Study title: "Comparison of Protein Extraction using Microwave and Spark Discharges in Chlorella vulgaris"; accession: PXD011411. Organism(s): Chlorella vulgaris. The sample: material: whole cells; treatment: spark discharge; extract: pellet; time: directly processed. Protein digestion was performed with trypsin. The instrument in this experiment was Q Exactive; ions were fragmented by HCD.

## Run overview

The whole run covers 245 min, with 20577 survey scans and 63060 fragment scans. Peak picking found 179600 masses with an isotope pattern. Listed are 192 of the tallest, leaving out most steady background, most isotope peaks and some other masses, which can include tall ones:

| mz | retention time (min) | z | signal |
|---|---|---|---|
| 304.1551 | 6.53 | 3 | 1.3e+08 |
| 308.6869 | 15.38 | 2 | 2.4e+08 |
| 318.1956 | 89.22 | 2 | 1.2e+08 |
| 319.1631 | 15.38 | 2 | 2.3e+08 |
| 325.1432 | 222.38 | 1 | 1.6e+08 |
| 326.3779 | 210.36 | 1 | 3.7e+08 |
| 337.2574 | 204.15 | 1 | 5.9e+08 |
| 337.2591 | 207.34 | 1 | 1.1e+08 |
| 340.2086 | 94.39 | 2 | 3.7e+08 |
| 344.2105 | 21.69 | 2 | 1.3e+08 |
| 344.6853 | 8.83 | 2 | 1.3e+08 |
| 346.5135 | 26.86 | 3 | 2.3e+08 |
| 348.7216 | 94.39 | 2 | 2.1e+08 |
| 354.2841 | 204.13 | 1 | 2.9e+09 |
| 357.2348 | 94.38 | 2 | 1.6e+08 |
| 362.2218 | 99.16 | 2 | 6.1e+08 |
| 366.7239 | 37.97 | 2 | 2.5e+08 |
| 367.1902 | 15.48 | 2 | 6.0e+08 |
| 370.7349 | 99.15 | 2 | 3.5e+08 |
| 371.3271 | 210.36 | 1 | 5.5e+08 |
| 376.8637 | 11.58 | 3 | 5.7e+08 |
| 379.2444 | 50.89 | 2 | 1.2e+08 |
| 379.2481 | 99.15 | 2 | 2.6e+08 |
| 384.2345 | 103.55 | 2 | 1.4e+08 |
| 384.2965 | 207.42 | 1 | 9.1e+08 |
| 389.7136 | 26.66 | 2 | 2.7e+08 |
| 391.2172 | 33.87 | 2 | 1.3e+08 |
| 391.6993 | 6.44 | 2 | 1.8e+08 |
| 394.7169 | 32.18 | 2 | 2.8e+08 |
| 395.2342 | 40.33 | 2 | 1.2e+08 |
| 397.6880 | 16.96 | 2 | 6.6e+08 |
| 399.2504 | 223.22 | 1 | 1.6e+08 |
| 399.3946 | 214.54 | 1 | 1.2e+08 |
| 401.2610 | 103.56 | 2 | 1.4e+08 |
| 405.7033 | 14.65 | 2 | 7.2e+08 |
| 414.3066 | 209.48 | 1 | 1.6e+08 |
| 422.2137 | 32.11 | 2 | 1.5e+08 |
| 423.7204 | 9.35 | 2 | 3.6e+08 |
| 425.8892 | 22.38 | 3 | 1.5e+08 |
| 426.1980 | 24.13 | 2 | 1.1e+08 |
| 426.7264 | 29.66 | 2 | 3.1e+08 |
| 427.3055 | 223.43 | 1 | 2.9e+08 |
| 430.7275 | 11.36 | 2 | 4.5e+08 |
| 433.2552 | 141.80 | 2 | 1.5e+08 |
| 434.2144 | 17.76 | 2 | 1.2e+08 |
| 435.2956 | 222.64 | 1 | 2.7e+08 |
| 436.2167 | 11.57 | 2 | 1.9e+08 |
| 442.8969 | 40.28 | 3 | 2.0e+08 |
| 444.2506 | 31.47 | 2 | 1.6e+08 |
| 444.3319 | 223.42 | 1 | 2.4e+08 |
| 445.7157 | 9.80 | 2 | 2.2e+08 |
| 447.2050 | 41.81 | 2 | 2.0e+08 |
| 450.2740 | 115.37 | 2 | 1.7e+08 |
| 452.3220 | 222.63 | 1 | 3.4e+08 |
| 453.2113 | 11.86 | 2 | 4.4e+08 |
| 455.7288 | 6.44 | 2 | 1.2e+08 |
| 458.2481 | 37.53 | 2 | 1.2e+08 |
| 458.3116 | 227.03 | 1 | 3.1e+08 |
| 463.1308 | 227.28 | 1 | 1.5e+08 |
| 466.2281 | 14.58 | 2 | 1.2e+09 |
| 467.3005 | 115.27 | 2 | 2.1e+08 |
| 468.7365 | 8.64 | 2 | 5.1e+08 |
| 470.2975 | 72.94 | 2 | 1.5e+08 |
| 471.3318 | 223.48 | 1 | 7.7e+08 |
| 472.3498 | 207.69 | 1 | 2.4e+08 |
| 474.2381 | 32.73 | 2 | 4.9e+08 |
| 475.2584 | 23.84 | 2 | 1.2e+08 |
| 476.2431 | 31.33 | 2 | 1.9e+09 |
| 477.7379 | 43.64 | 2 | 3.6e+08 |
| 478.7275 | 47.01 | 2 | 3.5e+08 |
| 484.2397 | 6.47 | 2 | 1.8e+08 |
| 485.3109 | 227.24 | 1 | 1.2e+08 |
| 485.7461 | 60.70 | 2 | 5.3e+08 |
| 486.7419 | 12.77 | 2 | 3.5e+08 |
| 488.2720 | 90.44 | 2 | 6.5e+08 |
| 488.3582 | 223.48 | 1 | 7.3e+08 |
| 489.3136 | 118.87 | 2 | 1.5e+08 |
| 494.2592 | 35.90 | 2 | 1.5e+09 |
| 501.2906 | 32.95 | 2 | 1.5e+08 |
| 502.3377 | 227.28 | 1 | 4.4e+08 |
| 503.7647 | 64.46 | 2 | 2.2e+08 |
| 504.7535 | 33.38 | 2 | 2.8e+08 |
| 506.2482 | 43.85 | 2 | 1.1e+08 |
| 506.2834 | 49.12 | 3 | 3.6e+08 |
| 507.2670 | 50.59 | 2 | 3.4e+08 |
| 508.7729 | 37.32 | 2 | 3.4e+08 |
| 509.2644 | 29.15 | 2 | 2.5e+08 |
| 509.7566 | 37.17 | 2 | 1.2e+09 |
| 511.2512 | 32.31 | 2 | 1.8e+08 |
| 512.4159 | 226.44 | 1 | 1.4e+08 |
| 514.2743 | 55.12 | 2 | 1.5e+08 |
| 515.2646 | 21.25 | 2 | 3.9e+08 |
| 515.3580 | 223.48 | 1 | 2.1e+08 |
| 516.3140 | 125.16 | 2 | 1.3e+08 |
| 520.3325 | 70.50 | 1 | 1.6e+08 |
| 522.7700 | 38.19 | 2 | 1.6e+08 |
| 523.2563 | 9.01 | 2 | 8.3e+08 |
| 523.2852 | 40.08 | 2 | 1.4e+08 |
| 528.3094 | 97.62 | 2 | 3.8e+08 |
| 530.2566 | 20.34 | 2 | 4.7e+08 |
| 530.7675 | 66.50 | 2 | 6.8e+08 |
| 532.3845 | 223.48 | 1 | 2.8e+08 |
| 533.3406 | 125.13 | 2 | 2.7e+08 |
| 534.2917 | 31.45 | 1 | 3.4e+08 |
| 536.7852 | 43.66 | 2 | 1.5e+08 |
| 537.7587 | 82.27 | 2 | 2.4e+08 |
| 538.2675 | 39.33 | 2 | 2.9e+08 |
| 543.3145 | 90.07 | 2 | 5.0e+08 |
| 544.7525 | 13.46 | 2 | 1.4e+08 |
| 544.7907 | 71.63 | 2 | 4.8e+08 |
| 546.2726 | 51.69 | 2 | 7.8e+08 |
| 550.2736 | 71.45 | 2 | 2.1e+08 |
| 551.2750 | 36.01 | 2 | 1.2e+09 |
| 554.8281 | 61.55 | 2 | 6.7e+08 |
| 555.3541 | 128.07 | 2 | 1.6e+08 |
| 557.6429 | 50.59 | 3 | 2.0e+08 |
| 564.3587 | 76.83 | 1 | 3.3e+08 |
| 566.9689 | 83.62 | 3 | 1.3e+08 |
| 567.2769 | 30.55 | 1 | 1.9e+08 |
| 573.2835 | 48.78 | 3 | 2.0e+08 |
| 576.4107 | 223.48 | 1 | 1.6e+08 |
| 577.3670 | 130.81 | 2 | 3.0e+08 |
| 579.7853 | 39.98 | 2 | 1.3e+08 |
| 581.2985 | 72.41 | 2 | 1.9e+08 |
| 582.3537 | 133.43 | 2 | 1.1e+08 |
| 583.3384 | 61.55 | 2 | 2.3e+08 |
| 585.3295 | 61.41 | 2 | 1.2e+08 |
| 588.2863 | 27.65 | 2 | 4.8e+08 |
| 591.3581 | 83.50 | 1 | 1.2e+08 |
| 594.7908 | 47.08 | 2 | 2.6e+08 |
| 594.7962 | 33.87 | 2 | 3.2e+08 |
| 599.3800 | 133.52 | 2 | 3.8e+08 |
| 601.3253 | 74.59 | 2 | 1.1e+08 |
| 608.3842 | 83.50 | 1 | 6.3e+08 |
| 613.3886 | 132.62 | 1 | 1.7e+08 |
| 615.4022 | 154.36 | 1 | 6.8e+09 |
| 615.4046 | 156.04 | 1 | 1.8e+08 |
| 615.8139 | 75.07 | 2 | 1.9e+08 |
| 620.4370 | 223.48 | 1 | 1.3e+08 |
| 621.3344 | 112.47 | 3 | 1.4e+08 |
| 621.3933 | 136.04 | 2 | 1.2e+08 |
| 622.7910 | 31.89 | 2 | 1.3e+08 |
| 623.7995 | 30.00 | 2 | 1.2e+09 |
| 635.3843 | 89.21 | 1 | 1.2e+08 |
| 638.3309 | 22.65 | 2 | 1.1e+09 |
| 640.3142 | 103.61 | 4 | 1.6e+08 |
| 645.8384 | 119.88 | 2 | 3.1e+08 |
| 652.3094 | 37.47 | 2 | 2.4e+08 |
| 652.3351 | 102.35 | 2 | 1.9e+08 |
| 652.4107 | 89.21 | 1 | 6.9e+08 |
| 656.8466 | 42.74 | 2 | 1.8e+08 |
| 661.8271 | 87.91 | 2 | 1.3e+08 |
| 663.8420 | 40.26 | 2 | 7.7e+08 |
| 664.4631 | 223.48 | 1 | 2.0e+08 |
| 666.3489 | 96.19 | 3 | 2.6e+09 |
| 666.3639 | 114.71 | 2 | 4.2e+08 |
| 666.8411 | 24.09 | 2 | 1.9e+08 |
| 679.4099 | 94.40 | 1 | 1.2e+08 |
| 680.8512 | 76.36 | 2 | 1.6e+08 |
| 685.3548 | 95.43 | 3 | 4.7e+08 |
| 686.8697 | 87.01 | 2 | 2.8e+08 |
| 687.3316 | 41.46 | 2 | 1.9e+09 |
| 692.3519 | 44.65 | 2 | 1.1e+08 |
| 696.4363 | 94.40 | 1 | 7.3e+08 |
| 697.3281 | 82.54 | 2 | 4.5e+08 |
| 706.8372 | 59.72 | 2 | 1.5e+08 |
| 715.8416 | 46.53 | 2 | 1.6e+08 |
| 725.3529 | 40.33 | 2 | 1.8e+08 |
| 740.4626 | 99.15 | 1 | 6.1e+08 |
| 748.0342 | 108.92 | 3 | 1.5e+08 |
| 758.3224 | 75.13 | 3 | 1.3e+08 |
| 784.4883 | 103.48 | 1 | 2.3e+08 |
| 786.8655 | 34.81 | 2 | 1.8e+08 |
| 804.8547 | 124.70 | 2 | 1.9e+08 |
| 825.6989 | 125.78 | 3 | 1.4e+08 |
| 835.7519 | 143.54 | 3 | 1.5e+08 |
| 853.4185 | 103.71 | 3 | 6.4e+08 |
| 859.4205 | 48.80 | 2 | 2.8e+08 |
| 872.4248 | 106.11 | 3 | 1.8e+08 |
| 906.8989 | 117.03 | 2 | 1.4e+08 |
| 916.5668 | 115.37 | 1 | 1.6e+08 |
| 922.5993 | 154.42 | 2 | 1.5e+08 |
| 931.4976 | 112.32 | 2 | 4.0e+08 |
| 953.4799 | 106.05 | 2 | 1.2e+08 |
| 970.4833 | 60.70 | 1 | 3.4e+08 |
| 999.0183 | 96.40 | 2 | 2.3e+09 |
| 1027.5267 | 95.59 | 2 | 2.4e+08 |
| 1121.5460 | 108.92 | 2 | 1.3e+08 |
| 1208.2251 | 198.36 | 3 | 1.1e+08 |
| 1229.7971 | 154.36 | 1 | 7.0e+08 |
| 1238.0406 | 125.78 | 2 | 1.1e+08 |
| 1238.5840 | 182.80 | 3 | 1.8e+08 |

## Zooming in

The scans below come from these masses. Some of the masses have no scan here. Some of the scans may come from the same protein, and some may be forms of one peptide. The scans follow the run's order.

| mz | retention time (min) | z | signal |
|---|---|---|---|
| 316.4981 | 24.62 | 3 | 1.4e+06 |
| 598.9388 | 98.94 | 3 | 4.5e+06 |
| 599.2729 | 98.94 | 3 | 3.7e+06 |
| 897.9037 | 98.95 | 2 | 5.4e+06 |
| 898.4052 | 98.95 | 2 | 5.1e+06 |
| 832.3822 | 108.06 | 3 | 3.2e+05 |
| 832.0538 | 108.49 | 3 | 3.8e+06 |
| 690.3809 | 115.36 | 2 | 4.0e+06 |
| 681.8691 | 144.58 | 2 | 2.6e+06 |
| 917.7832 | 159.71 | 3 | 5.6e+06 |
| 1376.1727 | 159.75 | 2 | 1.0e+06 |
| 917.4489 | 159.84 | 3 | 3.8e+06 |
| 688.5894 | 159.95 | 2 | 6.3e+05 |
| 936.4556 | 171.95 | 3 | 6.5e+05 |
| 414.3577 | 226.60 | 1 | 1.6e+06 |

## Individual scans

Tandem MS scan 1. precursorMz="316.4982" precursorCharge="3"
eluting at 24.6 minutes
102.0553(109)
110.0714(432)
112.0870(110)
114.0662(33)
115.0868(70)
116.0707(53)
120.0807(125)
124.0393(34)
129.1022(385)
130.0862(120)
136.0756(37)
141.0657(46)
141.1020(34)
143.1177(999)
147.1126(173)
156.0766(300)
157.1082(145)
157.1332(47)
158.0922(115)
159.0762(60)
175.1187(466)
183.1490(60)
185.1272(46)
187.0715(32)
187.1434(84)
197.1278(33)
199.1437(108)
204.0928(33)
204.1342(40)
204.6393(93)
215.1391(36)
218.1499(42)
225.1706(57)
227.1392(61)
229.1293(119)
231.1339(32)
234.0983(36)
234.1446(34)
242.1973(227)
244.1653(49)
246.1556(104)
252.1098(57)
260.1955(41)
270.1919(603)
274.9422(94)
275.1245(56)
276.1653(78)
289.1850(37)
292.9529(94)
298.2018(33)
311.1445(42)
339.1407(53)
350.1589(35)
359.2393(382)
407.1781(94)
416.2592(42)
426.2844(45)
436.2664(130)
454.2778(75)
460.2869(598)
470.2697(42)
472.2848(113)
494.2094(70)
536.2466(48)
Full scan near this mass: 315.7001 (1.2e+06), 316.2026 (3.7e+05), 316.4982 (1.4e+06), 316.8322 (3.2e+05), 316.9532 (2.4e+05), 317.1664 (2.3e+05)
Shortlist:
1. RLPSSGGHH (confidence 99%)
Marked peaks: 156.08: y1; 350.16: y3; 407.18: y4; 204.09: y4++; 494.21: y5; 270.19: b2; 454.28: b4; 275.12: y2-H2O; 175.12: b3-H2O++; 436.27: b4-H2O; 242.20: a2; 426.28: a4; 252.11: GGH internal; 339.14: SGGH internal; 110.07: imm(H); 112.09: imm(R-NH3)

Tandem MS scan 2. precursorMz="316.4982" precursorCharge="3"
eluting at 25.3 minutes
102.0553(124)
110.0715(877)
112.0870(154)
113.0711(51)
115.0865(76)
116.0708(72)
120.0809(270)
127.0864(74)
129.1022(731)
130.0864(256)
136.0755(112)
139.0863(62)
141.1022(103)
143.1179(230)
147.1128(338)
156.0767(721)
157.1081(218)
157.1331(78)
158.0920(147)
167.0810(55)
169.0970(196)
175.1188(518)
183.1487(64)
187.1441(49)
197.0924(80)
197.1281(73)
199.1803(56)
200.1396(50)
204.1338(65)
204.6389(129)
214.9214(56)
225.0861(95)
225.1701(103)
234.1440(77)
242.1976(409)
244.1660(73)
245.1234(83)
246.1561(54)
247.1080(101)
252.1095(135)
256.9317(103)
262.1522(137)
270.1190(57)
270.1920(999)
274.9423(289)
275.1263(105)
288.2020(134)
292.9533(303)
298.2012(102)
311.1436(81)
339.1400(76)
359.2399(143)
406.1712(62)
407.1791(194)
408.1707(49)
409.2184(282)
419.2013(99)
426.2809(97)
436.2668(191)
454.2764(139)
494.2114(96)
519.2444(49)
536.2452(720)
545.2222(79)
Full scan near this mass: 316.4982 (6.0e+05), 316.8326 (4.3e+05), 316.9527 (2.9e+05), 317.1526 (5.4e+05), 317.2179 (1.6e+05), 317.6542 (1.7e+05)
The same precursor as scan 1. Recurring here: that scan's b2, b4, y1, y4 and y5.
Shortlist:
1. RLPSSGGHH (confidence 98%)
Marked peaks: 156.08: y1; 407.18: y4; 494.21: y5; 270.19: b2; 454.28: b4; 275.13: y2-H2O; 127.09: b2-NH3++; 175.12: b3-H2O++; 436.27: b4-H2O; 262.15: b5-H2O++; 242.20: a2; 426.28: a4; 252.11: GGH internal; 339.14: SGGH internal; 110.07: imm(H); 112.09: imm(R-NH3)

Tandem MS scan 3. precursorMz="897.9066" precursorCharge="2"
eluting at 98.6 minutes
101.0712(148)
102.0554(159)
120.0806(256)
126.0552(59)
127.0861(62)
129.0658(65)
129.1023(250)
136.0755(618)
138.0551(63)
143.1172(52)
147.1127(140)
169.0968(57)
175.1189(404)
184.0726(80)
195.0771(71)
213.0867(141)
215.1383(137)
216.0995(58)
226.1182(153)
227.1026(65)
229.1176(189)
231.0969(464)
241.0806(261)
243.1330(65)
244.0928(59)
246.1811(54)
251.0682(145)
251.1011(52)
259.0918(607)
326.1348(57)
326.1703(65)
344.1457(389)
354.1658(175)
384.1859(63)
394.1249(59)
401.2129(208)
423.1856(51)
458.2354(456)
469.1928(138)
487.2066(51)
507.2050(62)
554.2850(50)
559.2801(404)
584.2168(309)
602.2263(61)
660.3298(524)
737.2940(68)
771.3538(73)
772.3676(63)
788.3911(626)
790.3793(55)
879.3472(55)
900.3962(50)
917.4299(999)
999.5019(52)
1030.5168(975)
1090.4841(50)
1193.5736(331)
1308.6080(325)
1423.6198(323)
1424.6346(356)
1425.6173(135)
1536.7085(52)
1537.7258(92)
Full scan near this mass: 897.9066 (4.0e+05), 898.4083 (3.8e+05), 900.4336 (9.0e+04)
Shortlist:
1. EELDDYLEQTTGPER (confidence 99%)
Marked peaks: 175.12: y1; 401.21: y3; 458.24: y4; 559.28: y5; 660.33: y6; 788.39: y7; 917.43: y8; 1030.52: y9; 1193.57: y10; 1308.61: y11; 1423.62: y12; 1536.71: y13; 259.09: b2; 487.21: b4; 602.23: b5; 384.19: y3-NH3; 771.35: y7-NH3; 900.40: y8-NH3; 241.08: b2-H2O; 354.17: b3-H2O; 469.19: b4-H2O; 584.22: b5-H2O; 102.06: a1; 231.10: a2; 215.14: EL-CO internal; 227.10: PE internal; 229.12: LD internal; 243.13: EL internal; 344.15: LDD internal; 394.12: DDY internal; 507.21: LDDY internal; 101.07: imm(Q); 136.08: imm(Y); 1424.63: y12 M+1

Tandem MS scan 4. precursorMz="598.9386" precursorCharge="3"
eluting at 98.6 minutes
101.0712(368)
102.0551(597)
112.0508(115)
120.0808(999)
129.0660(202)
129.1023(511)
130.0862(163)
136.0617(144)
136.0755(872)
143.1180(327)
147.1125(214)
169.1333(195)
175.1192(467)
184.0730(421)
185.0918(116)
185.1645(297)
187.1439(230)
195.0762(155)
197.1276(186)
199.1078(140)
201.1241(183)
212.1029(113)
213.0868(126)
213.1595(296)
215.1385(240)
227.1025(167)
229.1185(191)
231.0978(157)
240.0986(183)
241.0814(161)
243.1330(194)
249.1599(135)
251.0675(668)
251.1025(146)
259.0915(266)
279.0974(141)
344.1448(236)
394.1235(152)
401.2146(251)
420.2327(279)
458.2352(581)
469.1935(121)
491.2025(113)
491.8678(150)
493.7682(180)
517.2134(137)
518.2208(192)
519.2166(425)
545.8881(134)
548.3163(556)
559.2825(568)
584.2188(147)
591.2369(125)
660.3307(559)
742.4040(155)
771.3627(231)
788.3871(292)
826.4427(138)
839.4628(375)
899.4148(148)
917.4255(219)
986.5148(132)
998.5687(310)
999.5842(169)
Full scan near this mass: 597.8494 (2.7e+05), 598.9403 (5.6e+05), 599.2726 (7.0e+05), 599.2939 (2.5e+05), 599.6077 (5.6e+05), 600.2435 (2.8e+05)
The same neutral mass as scan 3, in a different charge state and at about the same time. Shared peaks include scan 3's b2, y1, y3, y4, y5, y6, y7 and y8.
Shortlist:
1. EELDDYLEQTTGPER (confidence 99%)
Marked peaks: 175.12: y1; 401.21: y3; 458.24: y4; 559.28: y5; 660.33: y6; 788.39: y7; 917.43: y8; 259.09: b2; 771.36: y7-NH3; 899.41: y8-H2O; 241.08: b2-H2O; 469.19: b4-H2O; 584.22: b5-H2O; 102.06: a1; 231.10: a2; 344.14: LDD internal; 394.12: DDY internal; 101.07: imm(Q); 136.08: imm(Y)

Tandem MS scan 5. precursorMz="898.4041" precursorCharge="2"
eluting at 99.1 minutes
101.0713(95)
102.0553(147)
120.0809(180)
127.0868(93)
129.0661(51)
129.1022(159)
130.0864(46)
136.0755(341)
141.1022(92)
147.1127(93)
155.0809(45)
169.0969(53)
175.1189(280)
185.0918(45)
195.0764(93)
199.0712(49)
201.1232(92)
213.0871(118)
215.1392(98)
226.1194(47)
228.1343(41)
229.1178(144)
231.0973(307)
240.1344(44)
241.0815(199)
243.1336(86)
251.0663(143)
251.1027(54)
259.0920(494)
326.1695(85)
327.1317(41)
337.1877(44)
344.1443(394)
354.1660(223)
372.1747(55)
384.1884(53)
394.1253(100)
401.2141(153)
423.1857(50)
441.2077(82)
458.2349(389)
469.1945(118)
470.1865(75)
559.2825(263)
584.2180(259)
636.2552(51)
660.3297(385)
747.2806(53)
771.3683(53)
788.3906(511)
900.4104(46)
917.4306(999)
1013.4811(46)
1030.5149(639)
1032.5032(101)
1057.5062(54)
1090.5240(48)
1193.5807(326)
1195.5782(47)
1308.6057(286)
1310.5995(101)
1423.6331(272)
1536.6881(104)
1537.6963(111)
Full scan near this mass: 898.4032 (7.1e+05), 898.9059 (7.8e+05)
Shortlist:
1. EELDDYLEQTTGPER selected as M+1 (confidence 99%)
Marked peaks: 175.12: y1; 401.21: y3; 458.23: y4; 559.28: y5; 660.33: y6; 788.39: y7; 917.43: y8; 1030.51: y9; 1193.58: y10; 1308.61: y11; 1423.63: y12; 259.09: b2; 372.17: b3; 384.19: y3-NH3; 441.21: y4-NH3; 771.37: y7-NH3; 900.41: y8-NH3; 1013.48: y9-NH3; 241.08: b2-H2O; 354.17: b3-H2O; 469.19: b4-H2O; 584.22: b5-H2O; 747.28: b6-H2O; 102.06: a1; 231.10: a2; 127.09: GP-CO internal; 155.08: GP internal; 201.12: LD-CO internal; 215.14: EL-CO internal; 229.12: LD internal; 243.13: EL internal; 344.14: LDD internal; 394.13: DDY internal; 101.07: imm(Q); 136.08: imm(Y)

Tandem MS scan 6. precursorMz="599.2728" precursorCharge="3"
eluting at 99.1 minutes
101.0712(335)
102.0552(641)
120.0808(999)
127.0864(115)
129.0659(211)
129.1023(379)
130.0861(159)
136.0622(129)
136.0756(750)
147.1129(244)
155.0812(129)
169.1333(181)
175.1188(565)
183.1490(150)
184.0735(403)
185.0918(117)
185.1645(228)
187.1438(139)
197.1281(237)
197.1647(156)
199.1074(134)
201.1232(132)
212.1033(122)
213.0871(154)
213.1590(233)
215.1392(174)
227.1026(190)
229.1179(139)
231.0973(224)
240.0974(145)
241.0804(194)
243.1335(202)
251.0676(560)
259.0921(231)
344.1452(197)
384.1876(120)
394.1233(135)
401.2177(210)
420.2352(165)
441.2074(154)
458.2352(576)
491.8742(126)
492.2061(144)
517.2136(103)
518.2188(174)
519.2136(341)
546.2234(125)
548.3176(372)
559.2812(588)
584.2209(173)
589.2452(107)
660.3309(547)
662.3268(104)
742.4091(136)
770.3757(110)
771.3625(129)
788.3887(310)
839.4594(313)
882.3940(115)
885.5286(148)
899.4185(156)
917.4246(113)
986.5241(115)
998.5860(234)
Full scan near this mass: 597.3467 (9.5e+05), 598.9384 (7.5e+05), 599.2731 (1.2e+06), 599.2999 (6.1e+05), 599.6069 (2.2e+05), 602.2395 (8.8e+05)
Shortlist:
1. EELDDYLEQTTGPER selected as M+1 (confidence 99%)
Marked peaks: 175.12: y1; 401.22: y3; 458.24: y4; 559.28: y5; 660.33: y6; 788.39: y7; 917.42: y8; 259.09: b2; 384.19: y3-NH3; 441.21: y4-NH3; 770.38: y7-H2O; 771.36: y7-NH3; 899.42: y8-H2O; 241.08: b2-H2O; 584.22: b5-H2O; 102.06: a1; 231.10: a2; 344.15: LDD internal; 394.12: DDY internal; 101.07: imm(Q); 136.08: imm(Y)

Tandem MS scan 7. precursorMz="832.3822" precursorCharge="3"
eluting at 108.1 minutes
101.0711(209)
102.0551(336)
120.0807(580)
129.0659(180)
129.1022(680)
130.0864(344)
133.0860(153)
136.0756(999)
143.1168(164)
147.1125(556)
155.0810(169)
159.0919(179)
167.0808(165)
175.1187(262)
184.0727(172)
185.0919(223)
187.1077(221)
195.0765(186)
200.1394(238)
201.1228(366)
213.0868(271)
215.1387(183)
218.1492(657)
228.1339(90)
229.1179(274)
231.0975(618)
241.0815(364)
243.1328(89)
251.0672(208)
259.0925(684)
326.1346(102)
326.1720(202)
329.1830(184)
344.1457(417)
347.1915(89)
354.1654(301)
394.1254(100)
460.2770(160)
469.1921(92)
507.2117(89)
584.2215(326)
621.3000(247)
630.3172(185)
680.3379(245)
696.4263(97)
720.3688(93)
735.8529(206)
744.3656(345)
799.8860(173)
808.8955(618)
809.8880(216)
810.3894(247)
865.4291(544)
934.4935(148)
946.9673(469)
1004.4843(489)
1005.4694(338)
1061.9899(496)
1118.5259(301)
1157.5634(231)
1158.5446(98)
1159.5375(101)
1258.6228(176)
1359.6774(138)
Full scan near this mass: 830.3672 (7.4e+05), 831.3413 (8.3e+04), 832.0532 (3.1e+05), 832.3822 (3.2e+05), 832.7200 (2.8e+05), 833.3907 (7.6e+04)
Shortlist:
1. EELDDYLEQTTGPEREELEAK selected as M+1 (confidence 90%)
Marked peaks: 147.11: y1; 218.15: y2; 347.19: y3; 460.28: y4; 1157.56: y10; 1258.62: y11; 1359.68: y12; 680.34: y12++; 744.37: y13++; 808.90: y14++; 865.43: y15++; 946.97: y16++; 1004.48: y17++; 1061.99: y18++; 1118.53: y19++; 259.09: b2; 129.10: y1-H2O; 130.09: y1-NH3; 200.14: y2-H2O; 201.12: y2-NH3; 329.18: y3-H2O; 621.30: y11-NH3++; 735.85: y13-NH3++; 799.89: y14-H2O++; 241.08: b2-H2O; 354.17: b3-H2O; 469.19: b4-H2O; 584.22: b5-H2O; 102.06: a1; 231.10: a2; 155.08: GP internal; 215.14: EL-CO internal; 229.12: LD internal; 243.13: EL internal; 344.15: LDD internal; 394.13: DDY internal; 101.07: imm(Q); 136.08: imm(Y)

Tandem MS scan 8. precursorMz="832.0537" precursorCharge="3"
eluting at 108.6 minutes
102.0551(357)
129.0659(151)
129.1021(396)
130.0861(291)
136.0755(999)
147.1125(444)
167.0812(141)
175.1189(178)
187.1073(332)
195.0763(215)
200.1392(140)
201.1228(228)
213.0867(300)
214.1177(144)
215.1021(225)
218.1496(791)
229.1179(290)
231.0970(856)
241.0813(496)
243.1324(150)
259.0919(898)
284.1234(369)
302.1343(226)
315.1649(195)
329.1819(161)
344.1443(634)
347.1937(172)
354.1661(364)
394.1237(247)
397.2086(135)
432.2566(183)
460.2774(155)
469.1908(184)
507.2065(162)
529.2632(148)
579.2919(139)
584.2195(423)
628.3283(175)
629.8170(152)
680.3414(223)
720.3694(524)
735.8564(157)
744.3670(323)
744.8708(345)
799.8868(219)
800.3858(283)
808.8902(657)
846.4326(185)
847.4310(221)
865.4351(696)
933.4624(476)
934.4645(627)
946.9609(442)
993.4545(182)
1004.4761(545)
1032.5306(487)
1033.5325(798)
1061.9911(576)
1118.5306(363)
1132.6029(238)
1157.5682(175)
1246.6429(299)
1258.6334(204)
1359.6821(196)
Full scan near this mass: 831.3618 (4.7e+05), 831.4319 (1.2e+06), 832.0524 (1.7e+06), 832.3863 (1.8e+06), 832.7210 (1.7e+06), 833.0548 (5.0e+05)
Relative to scan 3, this peptide measures about 699.34 Da heavier. The peaks in common include that scan's b2. Moved by the same mass: scan 3's y4 to 1157.57 (y10 here), y5 to 1258.63 (y11 here), y6 to 1359.68 (y12 here).
Shortlist:
1. EELDDYLEQTTGPEREELEAK (confidence 99%)
Marked peaks: 147.11: y1; 218.15: y2; 347.19: y3; 460.28: y4; 1157.57: y10; 579.29: y10++; 1258.63: y11; 629.82: y11++; 1359.68: y12; 680.34: y12++; 744.37: y13++; 808.89: y14++; 865.44: y15++; 946.96: y16++; 1004.48: y17++; 1061.99: y18++; 1118.53: y19++; 259.09: b2; 129.10: y1-H2O; 130.09: y1-NH3; 200.14: y2-H2O; 201.12: y2-NH3; 329.18: y3-H2O; 735.86: y13-NH3++; 799.89: y14-H2O++; 800.39: y14-NH3++; 241.08: b2-H2O; 354.17: b3-H2O; 469.19: b4-H2O; 584.22: b5-H2O; 102.06: a1; 231.10: a2; 229.12: LD internal; 243.13: EL internal; 284.12: GPE internal; 344.14: LDD internal; 394.12: DDY internal; 507.21: LDDY internal; 136.08: imm(Y); 744.87: y13++ M+1

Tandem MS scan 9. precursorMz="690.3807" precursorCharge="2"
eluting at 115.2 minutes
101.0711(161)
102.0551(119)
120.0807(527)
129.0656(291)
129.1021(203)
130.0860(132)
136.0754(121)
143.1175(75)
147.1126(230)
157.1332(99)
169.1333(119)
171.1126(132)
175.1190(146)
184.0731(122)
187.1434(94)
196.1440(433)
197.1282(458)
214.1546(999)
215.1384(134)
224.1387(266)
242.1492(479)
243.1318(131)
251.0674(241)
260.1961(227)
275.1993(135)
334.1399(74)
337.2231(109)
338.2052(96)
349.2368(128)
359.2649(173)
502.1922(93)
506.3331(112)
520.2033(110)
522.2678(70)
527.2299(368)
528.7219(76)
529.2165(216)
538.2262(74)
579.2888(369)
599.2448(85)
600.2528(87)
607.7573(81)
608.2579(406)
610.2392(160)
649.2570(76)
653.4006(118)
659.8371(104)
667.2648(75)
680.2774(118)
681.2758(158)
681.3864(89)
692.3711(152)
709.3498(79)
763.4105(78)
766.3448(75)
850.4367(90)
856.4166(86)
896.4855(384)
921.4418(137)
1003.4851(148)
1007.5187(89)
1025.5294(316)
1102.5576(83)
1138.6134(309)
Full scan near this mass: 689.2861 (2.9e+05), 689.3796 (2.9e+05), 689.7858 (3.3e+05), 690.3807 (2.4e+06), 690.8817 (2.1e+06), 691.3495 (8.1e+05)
Shortlist:
1. QIIEGGEFFVLK (confidence 99%)
Marked peaks: 147.11: y1; 260.20: y2; 359.26: y3; 506.33: y4; 653.40: y5; 896.49: y8; 1025.53: y9; 1138.61: y10; 242.15: b2; 129.10: y1-H2O; 130.09: y1-NH3; 1007.52: y9-H2O; 224.14: b2-H2O; 337.22: b3-H2O; 338.21: b3-NH3; 709.35: b7-H2O; 856.42: b8-H2O; 1003.49: b9-H2O; 1102.56: b10-H2O; 101.07: a1; 214.15: a2; 215.14: IE-CO internal; 243.13: IE internal; 334.14: GEF internal; 102.06: imm(E); 120.08: imm(F)

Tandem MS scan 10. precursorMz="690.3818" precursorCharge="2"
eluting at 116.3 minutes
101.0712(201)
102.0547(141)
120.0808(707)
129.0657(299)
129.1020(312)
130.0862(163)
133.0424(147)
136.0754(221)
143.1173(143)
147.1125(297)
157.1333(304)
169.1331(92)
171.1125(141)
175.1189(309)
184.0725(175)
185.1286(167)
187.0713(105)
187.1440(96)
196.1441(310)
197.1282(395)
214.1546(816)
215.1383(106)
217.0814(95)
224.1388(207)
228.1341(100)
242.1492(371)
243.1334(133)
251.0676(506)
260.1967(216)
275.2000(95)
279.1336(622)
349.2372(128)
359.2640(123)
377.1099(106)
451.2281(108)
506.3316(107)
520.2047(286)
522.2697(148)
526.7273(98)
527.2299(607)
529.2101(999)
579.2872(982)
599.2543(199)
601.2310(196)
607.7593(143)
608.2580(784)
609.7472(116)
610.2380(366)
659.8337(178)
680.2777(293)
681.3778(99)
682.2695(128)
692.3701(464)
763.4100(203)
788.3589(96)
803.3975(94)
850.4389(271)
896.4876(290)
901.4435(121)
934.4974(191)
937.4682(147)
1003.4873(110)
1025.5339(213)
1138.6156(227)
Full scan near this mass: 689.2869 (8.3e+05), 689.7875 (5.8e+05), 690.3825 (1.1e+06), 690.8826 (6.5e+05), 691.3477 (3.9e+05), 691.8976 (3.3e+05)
The same precursor as scan 9. Recurring here: scan 9's b2, y1, y2, y3, y4, y8, y9 and y10.
Shortlist:
1. QIIEGGEFFVLK (confidence 99%)
Marked peaks: 147.11: y1; 260.20: y2; 359.26: y3; 506.33: y4; 896.49: y8; 1025.53: y9; 1138.62: y10; 242.15: b2; 129.10: y1-H2O; 130.09: y1-NH3; 224.14: b2-H2O; 1003.49: b9-H2O; 101.07: a1; 214.15: a2; 681.38: parent-H2O++; 102.05: imm(E); 120.08: imm(F)

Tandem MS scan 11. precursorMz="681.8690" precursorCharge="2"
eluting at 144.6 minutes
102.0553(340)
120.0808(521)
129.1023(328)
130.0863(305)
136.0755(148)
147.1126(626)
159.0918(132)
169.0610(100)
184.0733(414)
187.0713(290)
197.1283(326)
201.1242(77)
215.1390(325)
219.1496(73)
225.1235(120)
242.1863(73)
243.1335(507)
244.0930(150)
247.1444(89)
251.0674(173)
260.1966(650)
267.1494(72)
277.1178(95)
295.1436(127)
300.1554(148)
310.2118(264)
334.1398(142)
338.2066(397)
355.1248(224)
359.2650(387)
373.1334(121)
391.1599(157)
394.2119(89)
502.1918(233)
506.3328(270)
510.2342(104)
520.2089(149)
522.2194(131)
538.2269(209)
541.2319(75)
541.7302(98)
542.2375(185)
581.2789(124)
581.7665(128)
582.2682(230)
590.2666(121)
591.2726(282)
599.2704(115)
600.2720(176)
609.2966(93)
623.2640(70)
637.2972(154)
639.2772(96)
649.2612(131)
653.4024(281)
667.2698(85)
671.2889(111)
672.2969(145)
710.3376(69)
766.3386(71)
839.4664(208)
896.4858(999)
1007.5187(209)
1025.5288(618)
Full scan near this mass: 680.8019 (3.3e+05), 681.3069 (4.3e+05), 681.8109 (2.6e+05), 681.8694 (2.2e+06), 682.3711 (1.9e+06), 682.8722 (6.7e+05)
Compared with scan 9, the neutral mass is about 17.02 Da lighter. Shared peaks include scan 9's y1, y2, y3, y4, y5, y8 and y9. Moved by the same mass: scan 9's b2 to 225.12.
Shortlist:
1. (-17.03)-QIIEGGEFFVLK (confidence 99%)
Marked peaks: 147.11: y1; 260.20: y2; 359.27: y3; 506.33: y4; 653.40: y5; 839.47: y7; 896.49: y8; 1025.53: y9; 225.12: b2; 338.21: b3; 710.34: b7; 129.10: y1-H2O; 130.09: y1-NH3; 242.19: y2-H2O; 1007.52: y9-H2O; 197.13: a2; 310.21: a3; 169.06: EG-H2O internal; 187.07: EG internal; 215.14: IE-CO internal; 219.15: FV-CO internal; 243.13: IE internal; 244.09: EGG internal; 247.14: FV internal; 267.15: FF-CO internal; 277.12: EF internal; 295.14: FF internal; 300.16: IEG internal; 334.14: GEF internal; 373.13: EGGE internal; 391.16: GGEF internal; 394.21: FFV internal; 102.06: imm(E); 120.08: imm(F)

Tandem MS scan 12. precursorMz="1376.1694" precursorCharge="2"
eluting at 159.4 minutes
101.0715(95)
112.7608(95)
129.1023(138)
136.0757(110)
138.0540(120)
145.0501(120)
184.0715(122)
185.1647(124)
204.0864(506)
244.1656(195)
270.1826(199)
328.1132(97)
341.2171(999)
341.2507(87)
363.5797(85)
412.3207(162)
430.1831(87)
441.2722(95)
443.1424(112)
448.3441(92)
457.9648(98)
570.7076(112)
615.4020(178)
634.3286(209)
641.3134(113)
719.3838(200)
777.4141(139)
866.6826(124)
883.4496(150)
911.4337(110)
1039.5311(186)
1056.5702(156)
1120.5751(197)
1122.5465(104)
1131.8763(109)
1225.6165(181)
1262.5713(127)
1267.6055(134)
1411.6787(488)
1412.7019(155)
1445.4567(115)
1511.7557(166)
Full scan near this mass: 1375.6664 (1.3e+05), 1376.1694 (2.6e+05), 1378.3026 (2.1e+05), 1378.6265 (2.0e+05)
Shortlist:
1. IVGVNDPDDDSLVWWGVIEDGQPPK selected as M+1 (confidence 85%)
Marked peaks: 244.17: y2; 341.22: y3; 641.31: y6; 883.45: y8; 1039.53: y10; 1225.62: y11; 1411.68: y12; 270.18: b3; 129.10: y1-H2O; 185.16: a2; 328.11: DPD internal; 430.18: WWG internal; 443.14: DPDD internal; 101.07: imm(Q)

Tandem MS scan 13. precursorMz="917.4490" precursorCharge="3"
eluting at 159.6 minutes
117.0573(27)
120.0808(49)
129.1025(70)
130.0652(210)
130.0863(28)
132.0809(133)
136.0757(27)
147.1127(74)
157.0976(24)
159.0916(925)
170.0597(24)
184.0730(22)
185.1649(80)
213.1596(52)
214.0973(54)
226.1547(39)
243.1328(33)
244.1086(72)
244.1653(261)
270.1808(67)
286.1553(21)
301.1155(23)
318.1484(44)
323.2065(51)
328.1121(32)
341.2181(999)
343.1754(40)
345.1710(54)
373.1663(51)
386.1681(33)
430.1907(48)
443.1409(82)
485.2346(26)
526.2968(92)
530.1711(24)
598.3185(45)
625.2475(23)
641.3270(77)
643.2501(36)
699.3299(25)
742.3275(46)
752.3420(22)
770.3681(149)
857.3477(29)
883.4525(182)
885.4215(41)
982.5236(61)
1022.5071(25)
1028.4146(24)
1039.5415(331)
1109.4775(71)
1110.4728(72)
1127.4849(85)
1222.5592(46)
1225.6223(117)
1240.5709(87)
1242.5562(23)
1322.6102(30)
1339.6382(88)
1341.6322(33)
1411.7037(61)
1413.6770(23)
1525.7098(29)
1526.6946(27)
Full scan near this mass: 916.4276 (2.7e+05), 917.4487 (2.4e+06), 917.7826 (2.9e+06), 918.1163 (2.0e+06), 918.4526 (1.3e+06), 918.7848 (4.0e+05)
Shortlist:
1. IVGVNDPDDDSLVWWGVIEDGQPPK (confidence 99%)
Marked peaks: 147.11: y1; 244.17: y2; 341.22: y3; 526.30: y5; 641.33: y6; 770.37: y7; 883.45: y8; 982.52: y9; 1039.54: y10; 1225.62: y11; 1411.70: y12; 213.16: b2; 270.18: b3; 598.32: b6; 1127.48: b11; 1240.57: b12; 1339.64: b13; 1525.71: b14; 129.10: y1-H2O; 130.09: y1-NH3; 226.15: y2-H2O; 323.21: y3-H2O; 1022.51: y10-NH3; 1109.48: b11-H2O; 1222.56: b12-H2O; 1322.61: b13-NH3; 185.16: a2; 157.10: VG internal; 243.13: IE internal; 244.11: WG internal; 286.16: VW internal; 301.12: DGQ internal; 328.11: DPD internal; 343.18: WGV internal; 345.17: WW-CO internal; 373.17: WW internal; 386.17: GVND internal; 430.19: WWG internal; 443.14: DPDD internal; 530.17: PDDDS internal; 159.09: imm(W); 1110.47: b11-H2O M+1

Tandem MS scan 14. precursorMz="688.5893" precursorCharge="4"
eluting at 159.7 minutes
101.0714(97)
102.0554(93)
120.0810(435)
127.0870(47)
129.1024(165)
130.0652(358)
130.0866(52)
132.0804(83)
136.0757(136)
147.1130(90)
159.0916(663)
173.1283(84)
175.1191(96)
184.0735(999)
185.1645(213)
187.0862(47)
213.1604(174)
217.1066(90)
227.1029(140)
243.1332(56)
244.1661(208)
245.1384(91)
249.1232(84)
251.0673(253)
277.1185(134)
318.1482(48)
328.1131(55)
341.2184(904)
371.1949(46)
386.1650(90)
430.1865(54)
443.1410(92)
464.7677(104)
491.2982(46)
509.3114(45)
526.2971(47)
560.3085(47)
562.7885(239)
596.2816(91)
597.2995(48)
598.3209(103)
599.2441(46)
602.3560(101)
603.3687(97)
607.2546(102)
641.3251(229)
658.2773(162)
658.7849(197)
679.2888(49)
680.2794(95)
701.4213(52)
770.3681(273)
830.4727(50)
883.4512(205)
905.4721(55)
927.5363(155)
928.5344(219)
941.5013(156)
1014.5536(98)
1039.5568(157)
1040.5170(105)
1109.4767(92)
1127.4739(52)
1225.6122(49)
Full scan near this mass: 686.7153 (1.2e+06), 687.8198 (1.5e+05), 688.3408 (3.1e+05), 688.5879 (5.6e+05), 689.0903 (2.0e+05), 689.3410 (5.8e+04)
Shortlist:
1. IVGVNDPDDDSLVWWGVIEDGQPPK selected as M+1 (confidence 99%)
Marked peaks: 147.11: y1; 244.17: y2; 341.22: y3; 526.30: y5; 641.33: y6; 770.37: y7; 883.45: y8; 1225.61: y11; 213.16: b2; 598.32: b6; 1127.47: b11; 129.10: y1-H2O; 130.09: y1-NH3; 1109.48: b11-H2O; 185.16: a2; 328.11: DPD internal; 386.17: GVND internal; 430.19: WWG internal; 443.14: DPDD internal; 101.07: imm(Q); 102.06: imm(E); 159.09: imm(W)

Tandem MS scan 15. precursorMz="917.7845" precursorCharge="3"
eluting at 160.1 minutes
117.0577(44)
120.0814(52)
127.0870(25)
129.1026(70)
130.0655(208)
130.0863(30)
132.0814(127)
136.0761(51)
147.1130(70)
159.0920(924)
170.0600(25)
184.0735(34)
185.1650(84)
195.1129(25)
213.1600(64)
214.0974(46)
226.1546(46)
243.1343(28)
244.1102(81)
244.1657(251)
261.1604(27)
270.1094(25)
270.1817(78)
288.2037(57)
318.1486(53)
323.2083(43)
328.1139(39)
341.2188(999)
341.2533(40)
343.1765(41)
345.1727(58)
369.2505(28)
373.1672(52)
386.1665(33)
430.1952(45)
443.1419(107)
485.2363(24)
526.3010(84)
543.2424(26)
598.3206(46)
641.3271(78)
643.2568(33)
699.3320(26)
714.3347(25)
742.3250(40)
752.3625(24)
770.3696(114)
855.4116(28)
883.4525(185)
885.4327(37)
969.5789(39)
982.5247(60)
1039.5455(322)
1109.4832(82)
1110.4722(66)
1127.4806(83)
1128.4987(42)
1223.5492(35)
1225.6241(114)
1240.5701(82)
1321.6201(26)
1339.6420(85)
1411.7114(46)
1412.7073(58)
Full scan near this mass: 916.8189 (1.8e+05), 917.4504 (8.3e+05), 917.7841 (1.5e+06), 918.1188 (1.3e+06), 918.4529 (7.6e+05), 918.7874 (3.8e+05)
Shortlist:
1. IVGVNDPDDDSLVWWGVIEDGQPPK selected as M+1 (confidence 99%)
Marked peaks: 147.11: y1; 244.17: y2; 341.22: y3; 526.30: y5; 641.33: y6; 770.37: y7; 883.45: y8; 982.52: y9; 1039.55: y10; 1225.62: y11; 1411.71: y12; 213.16: b2; 270.18: b3; 369.25: b4; 598.32: b6; 1127.48: b11; 1240.57: b12; 1339.64: b13; 129.10: y1-H2O; 130.09: y1-NH3; 226.15: y2-H2O; 323.21: y3-H2O; 752.36: y7-H2O; 1109.48: b11-H2O; 1223.55: b12-NH3; 1321.62: b13-H2O; 185.17: a2; 341.25: a4; 195.11: PP internal; 243.13: IE internal; 244.11: WG internal; 328.11: DPD internal; 343.18: WGV internal; 345.17: WW-CO internal; 373.17: WW internal; 386.17: GVND internal; 443.14: DPDD internal; 643.26: PDDDSL internal; 159.09: imm(W); 1412.71: y12 M+1

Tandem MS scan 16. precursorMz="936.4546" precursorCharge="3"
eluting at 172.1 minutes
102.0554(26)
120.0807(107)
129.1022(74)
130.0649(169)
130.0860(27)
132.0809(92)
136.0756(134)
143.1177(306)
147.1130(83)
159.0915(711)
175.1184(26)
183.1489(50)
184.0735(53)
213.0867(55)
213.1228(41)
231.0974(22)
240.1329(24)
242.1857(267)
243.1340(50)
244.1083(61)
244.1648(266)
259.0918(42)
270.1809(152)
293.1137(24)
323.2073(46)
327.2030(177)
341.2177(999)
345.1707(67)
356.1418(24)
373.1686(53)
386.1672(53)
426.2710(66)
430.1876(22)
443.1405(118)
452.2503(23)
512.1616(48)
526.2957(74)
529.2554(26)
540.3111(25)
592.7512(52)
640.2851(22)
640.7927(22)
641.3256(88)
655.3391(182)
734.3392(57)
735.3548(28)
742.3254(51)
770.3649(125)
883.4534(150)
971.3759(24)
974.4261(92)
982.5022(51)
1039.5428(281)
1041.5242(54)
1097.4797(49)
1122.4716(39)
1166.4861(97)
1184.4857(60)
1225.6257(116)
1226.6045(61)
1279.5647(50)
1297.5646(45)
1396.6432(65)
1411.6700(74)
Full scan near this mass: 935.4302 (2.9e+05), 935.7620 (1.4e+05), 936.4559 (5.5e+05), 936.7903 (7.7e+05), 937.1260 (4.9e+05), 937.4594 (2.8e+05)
Compared with scan 13, the neutral mass is about 57.02 Da heavier. Shared peaks include scan 13's y2, y3, y5, y6, y7, y8, y10 and y11. Shifted by that mass: that scan's b2 to 270.18, b3 to 327.20, b6 to 655.34, b11 to 1184.49, b13 to 1396.64.
Shortlist:
1. (+57.02)-IVGVNDPDDDSLVWWGVIEDGQPPK (confidence 70%)
Marked peaks: 147.11: y1; 244.16: y2; 341.22: y3; 526.30: y5; 641.33: y6; 770.36: y7; 883.45: y8; 1039.54: y10; 1225.63: y11; 270.18: b2; 327.20: b3; 426.27: b4; 540.31: b5; 655.34: b6; 1097.48: b10; 1184.49: b11; 1396.64: b13; 129.10: y1-H2O; 130.09: y1-NH3; 323.21: y3-H2O; 452.25: y4-NH3; 735.35: b7-NH3; 1166.49: b11-H2O; 1279.56: b12-H2O; 143.12: a1; 242.19: a2; 213.09: DP internal; 243.13: IE internal; 244.11: WG internal; 345.17: WW-CO internal; 373.17: WW internal; 386.17: GVND internal; 430.19: WWG internal; 443.14: DPDD internal; 529.26: VWWG internal; 102.06: imm(E); 159.09: imm(W)

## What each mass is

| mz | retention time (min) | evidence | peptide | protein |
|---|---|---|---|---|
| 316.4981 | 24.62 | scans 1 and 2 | RLPSSGGHH | Cytochrome c oxidase subunit Vb (A0A9D4TUL6) |
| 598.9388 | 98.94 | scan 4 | EELDDYLEQTTGPER | Cytochrome c oxidase subunit Vb (A0A9D4TUL6) |
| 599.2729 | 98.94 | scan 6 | EELDDYLEQTTGPER selected as M+1 | Cytochrome c oxidase subunit Vb (A0A9D4TUL6) |
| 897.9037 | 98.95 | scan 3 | EELDDYLEQTTGPER | Cytochrome c oxidase subunit Vb (A0A9D4TUL6) |
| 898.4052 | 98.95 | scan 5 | EELDDYLEQTTGPER selected as M+1 | Cytochrome c oxidase subunit Vb (A0A9D4TUL6) |
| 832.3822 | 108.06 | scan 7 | EELDDYLEQTTGPEREELEAK selected as M+1 | Cytochrome c oxidase subunit Vb (A0A9D4TUL6) |
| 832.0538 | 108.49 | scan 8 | EELDDYLEQTTGPEREELEAK | Cytochrome c oxidase subunit Vb (A0A9D4TUL6) |
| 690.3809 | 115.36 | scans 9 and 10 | QIIEGGEFFVLK | Cytochrome c oxidase subunit Vb (A0A9D4TUL6) |
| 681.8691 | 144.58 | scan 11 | (-17.03)-QIIEGGEFFVLK | Cytochrome c oxidase subunit Vb (A0A9D4TUL6) |
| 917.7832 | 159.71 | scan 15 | IVGVNDPDDDSLVWWGVIEDGQPPK selected as M+1 | Cytochrome c oxidase subunit Vb (A0A9D4TUL6) |
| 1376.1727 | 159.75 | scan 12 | IVGVNDPDDDSLVWWGVIEDGQPPK selected as M+1 | Cytochrome c oxidase subunit Vb (A0A9D4TUL6) |
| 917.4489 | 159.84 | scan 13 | IVGVNDPDDDSLVWWGVIEDGQPPK | Cytochrome c oxidase subunit Vb (A0A9D4TUL6) |
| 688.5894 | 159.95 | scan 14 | IVGVNDPDDDSLVWWGVIEDGQPPK selected as M+1 | Cytochrome c oxidase subunit Vb (A0A9D4TUL6) |
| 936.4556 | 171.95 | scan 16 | (+57.02)-IVGVNDPDDDSLVWWGVIEDGQPPK (uncertain) | Cytochrome c oxidase subunit Vb (A0A9D4TUL6), if the peptide is right |
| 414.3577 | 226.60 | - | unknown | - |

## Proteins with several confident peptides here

- Scans 1, 2, 3, 4, 5, 6, 7, 8, 9, 10, 11, 12, 13, 14 and 15: 5 peptides of Cytochrome c oxidase subunit Vb (D9Q98_003078, A0A9D4TUL6). These scans cover residues 42-62 and 96-141 of its 141 residues. Scan 16 may belong here too.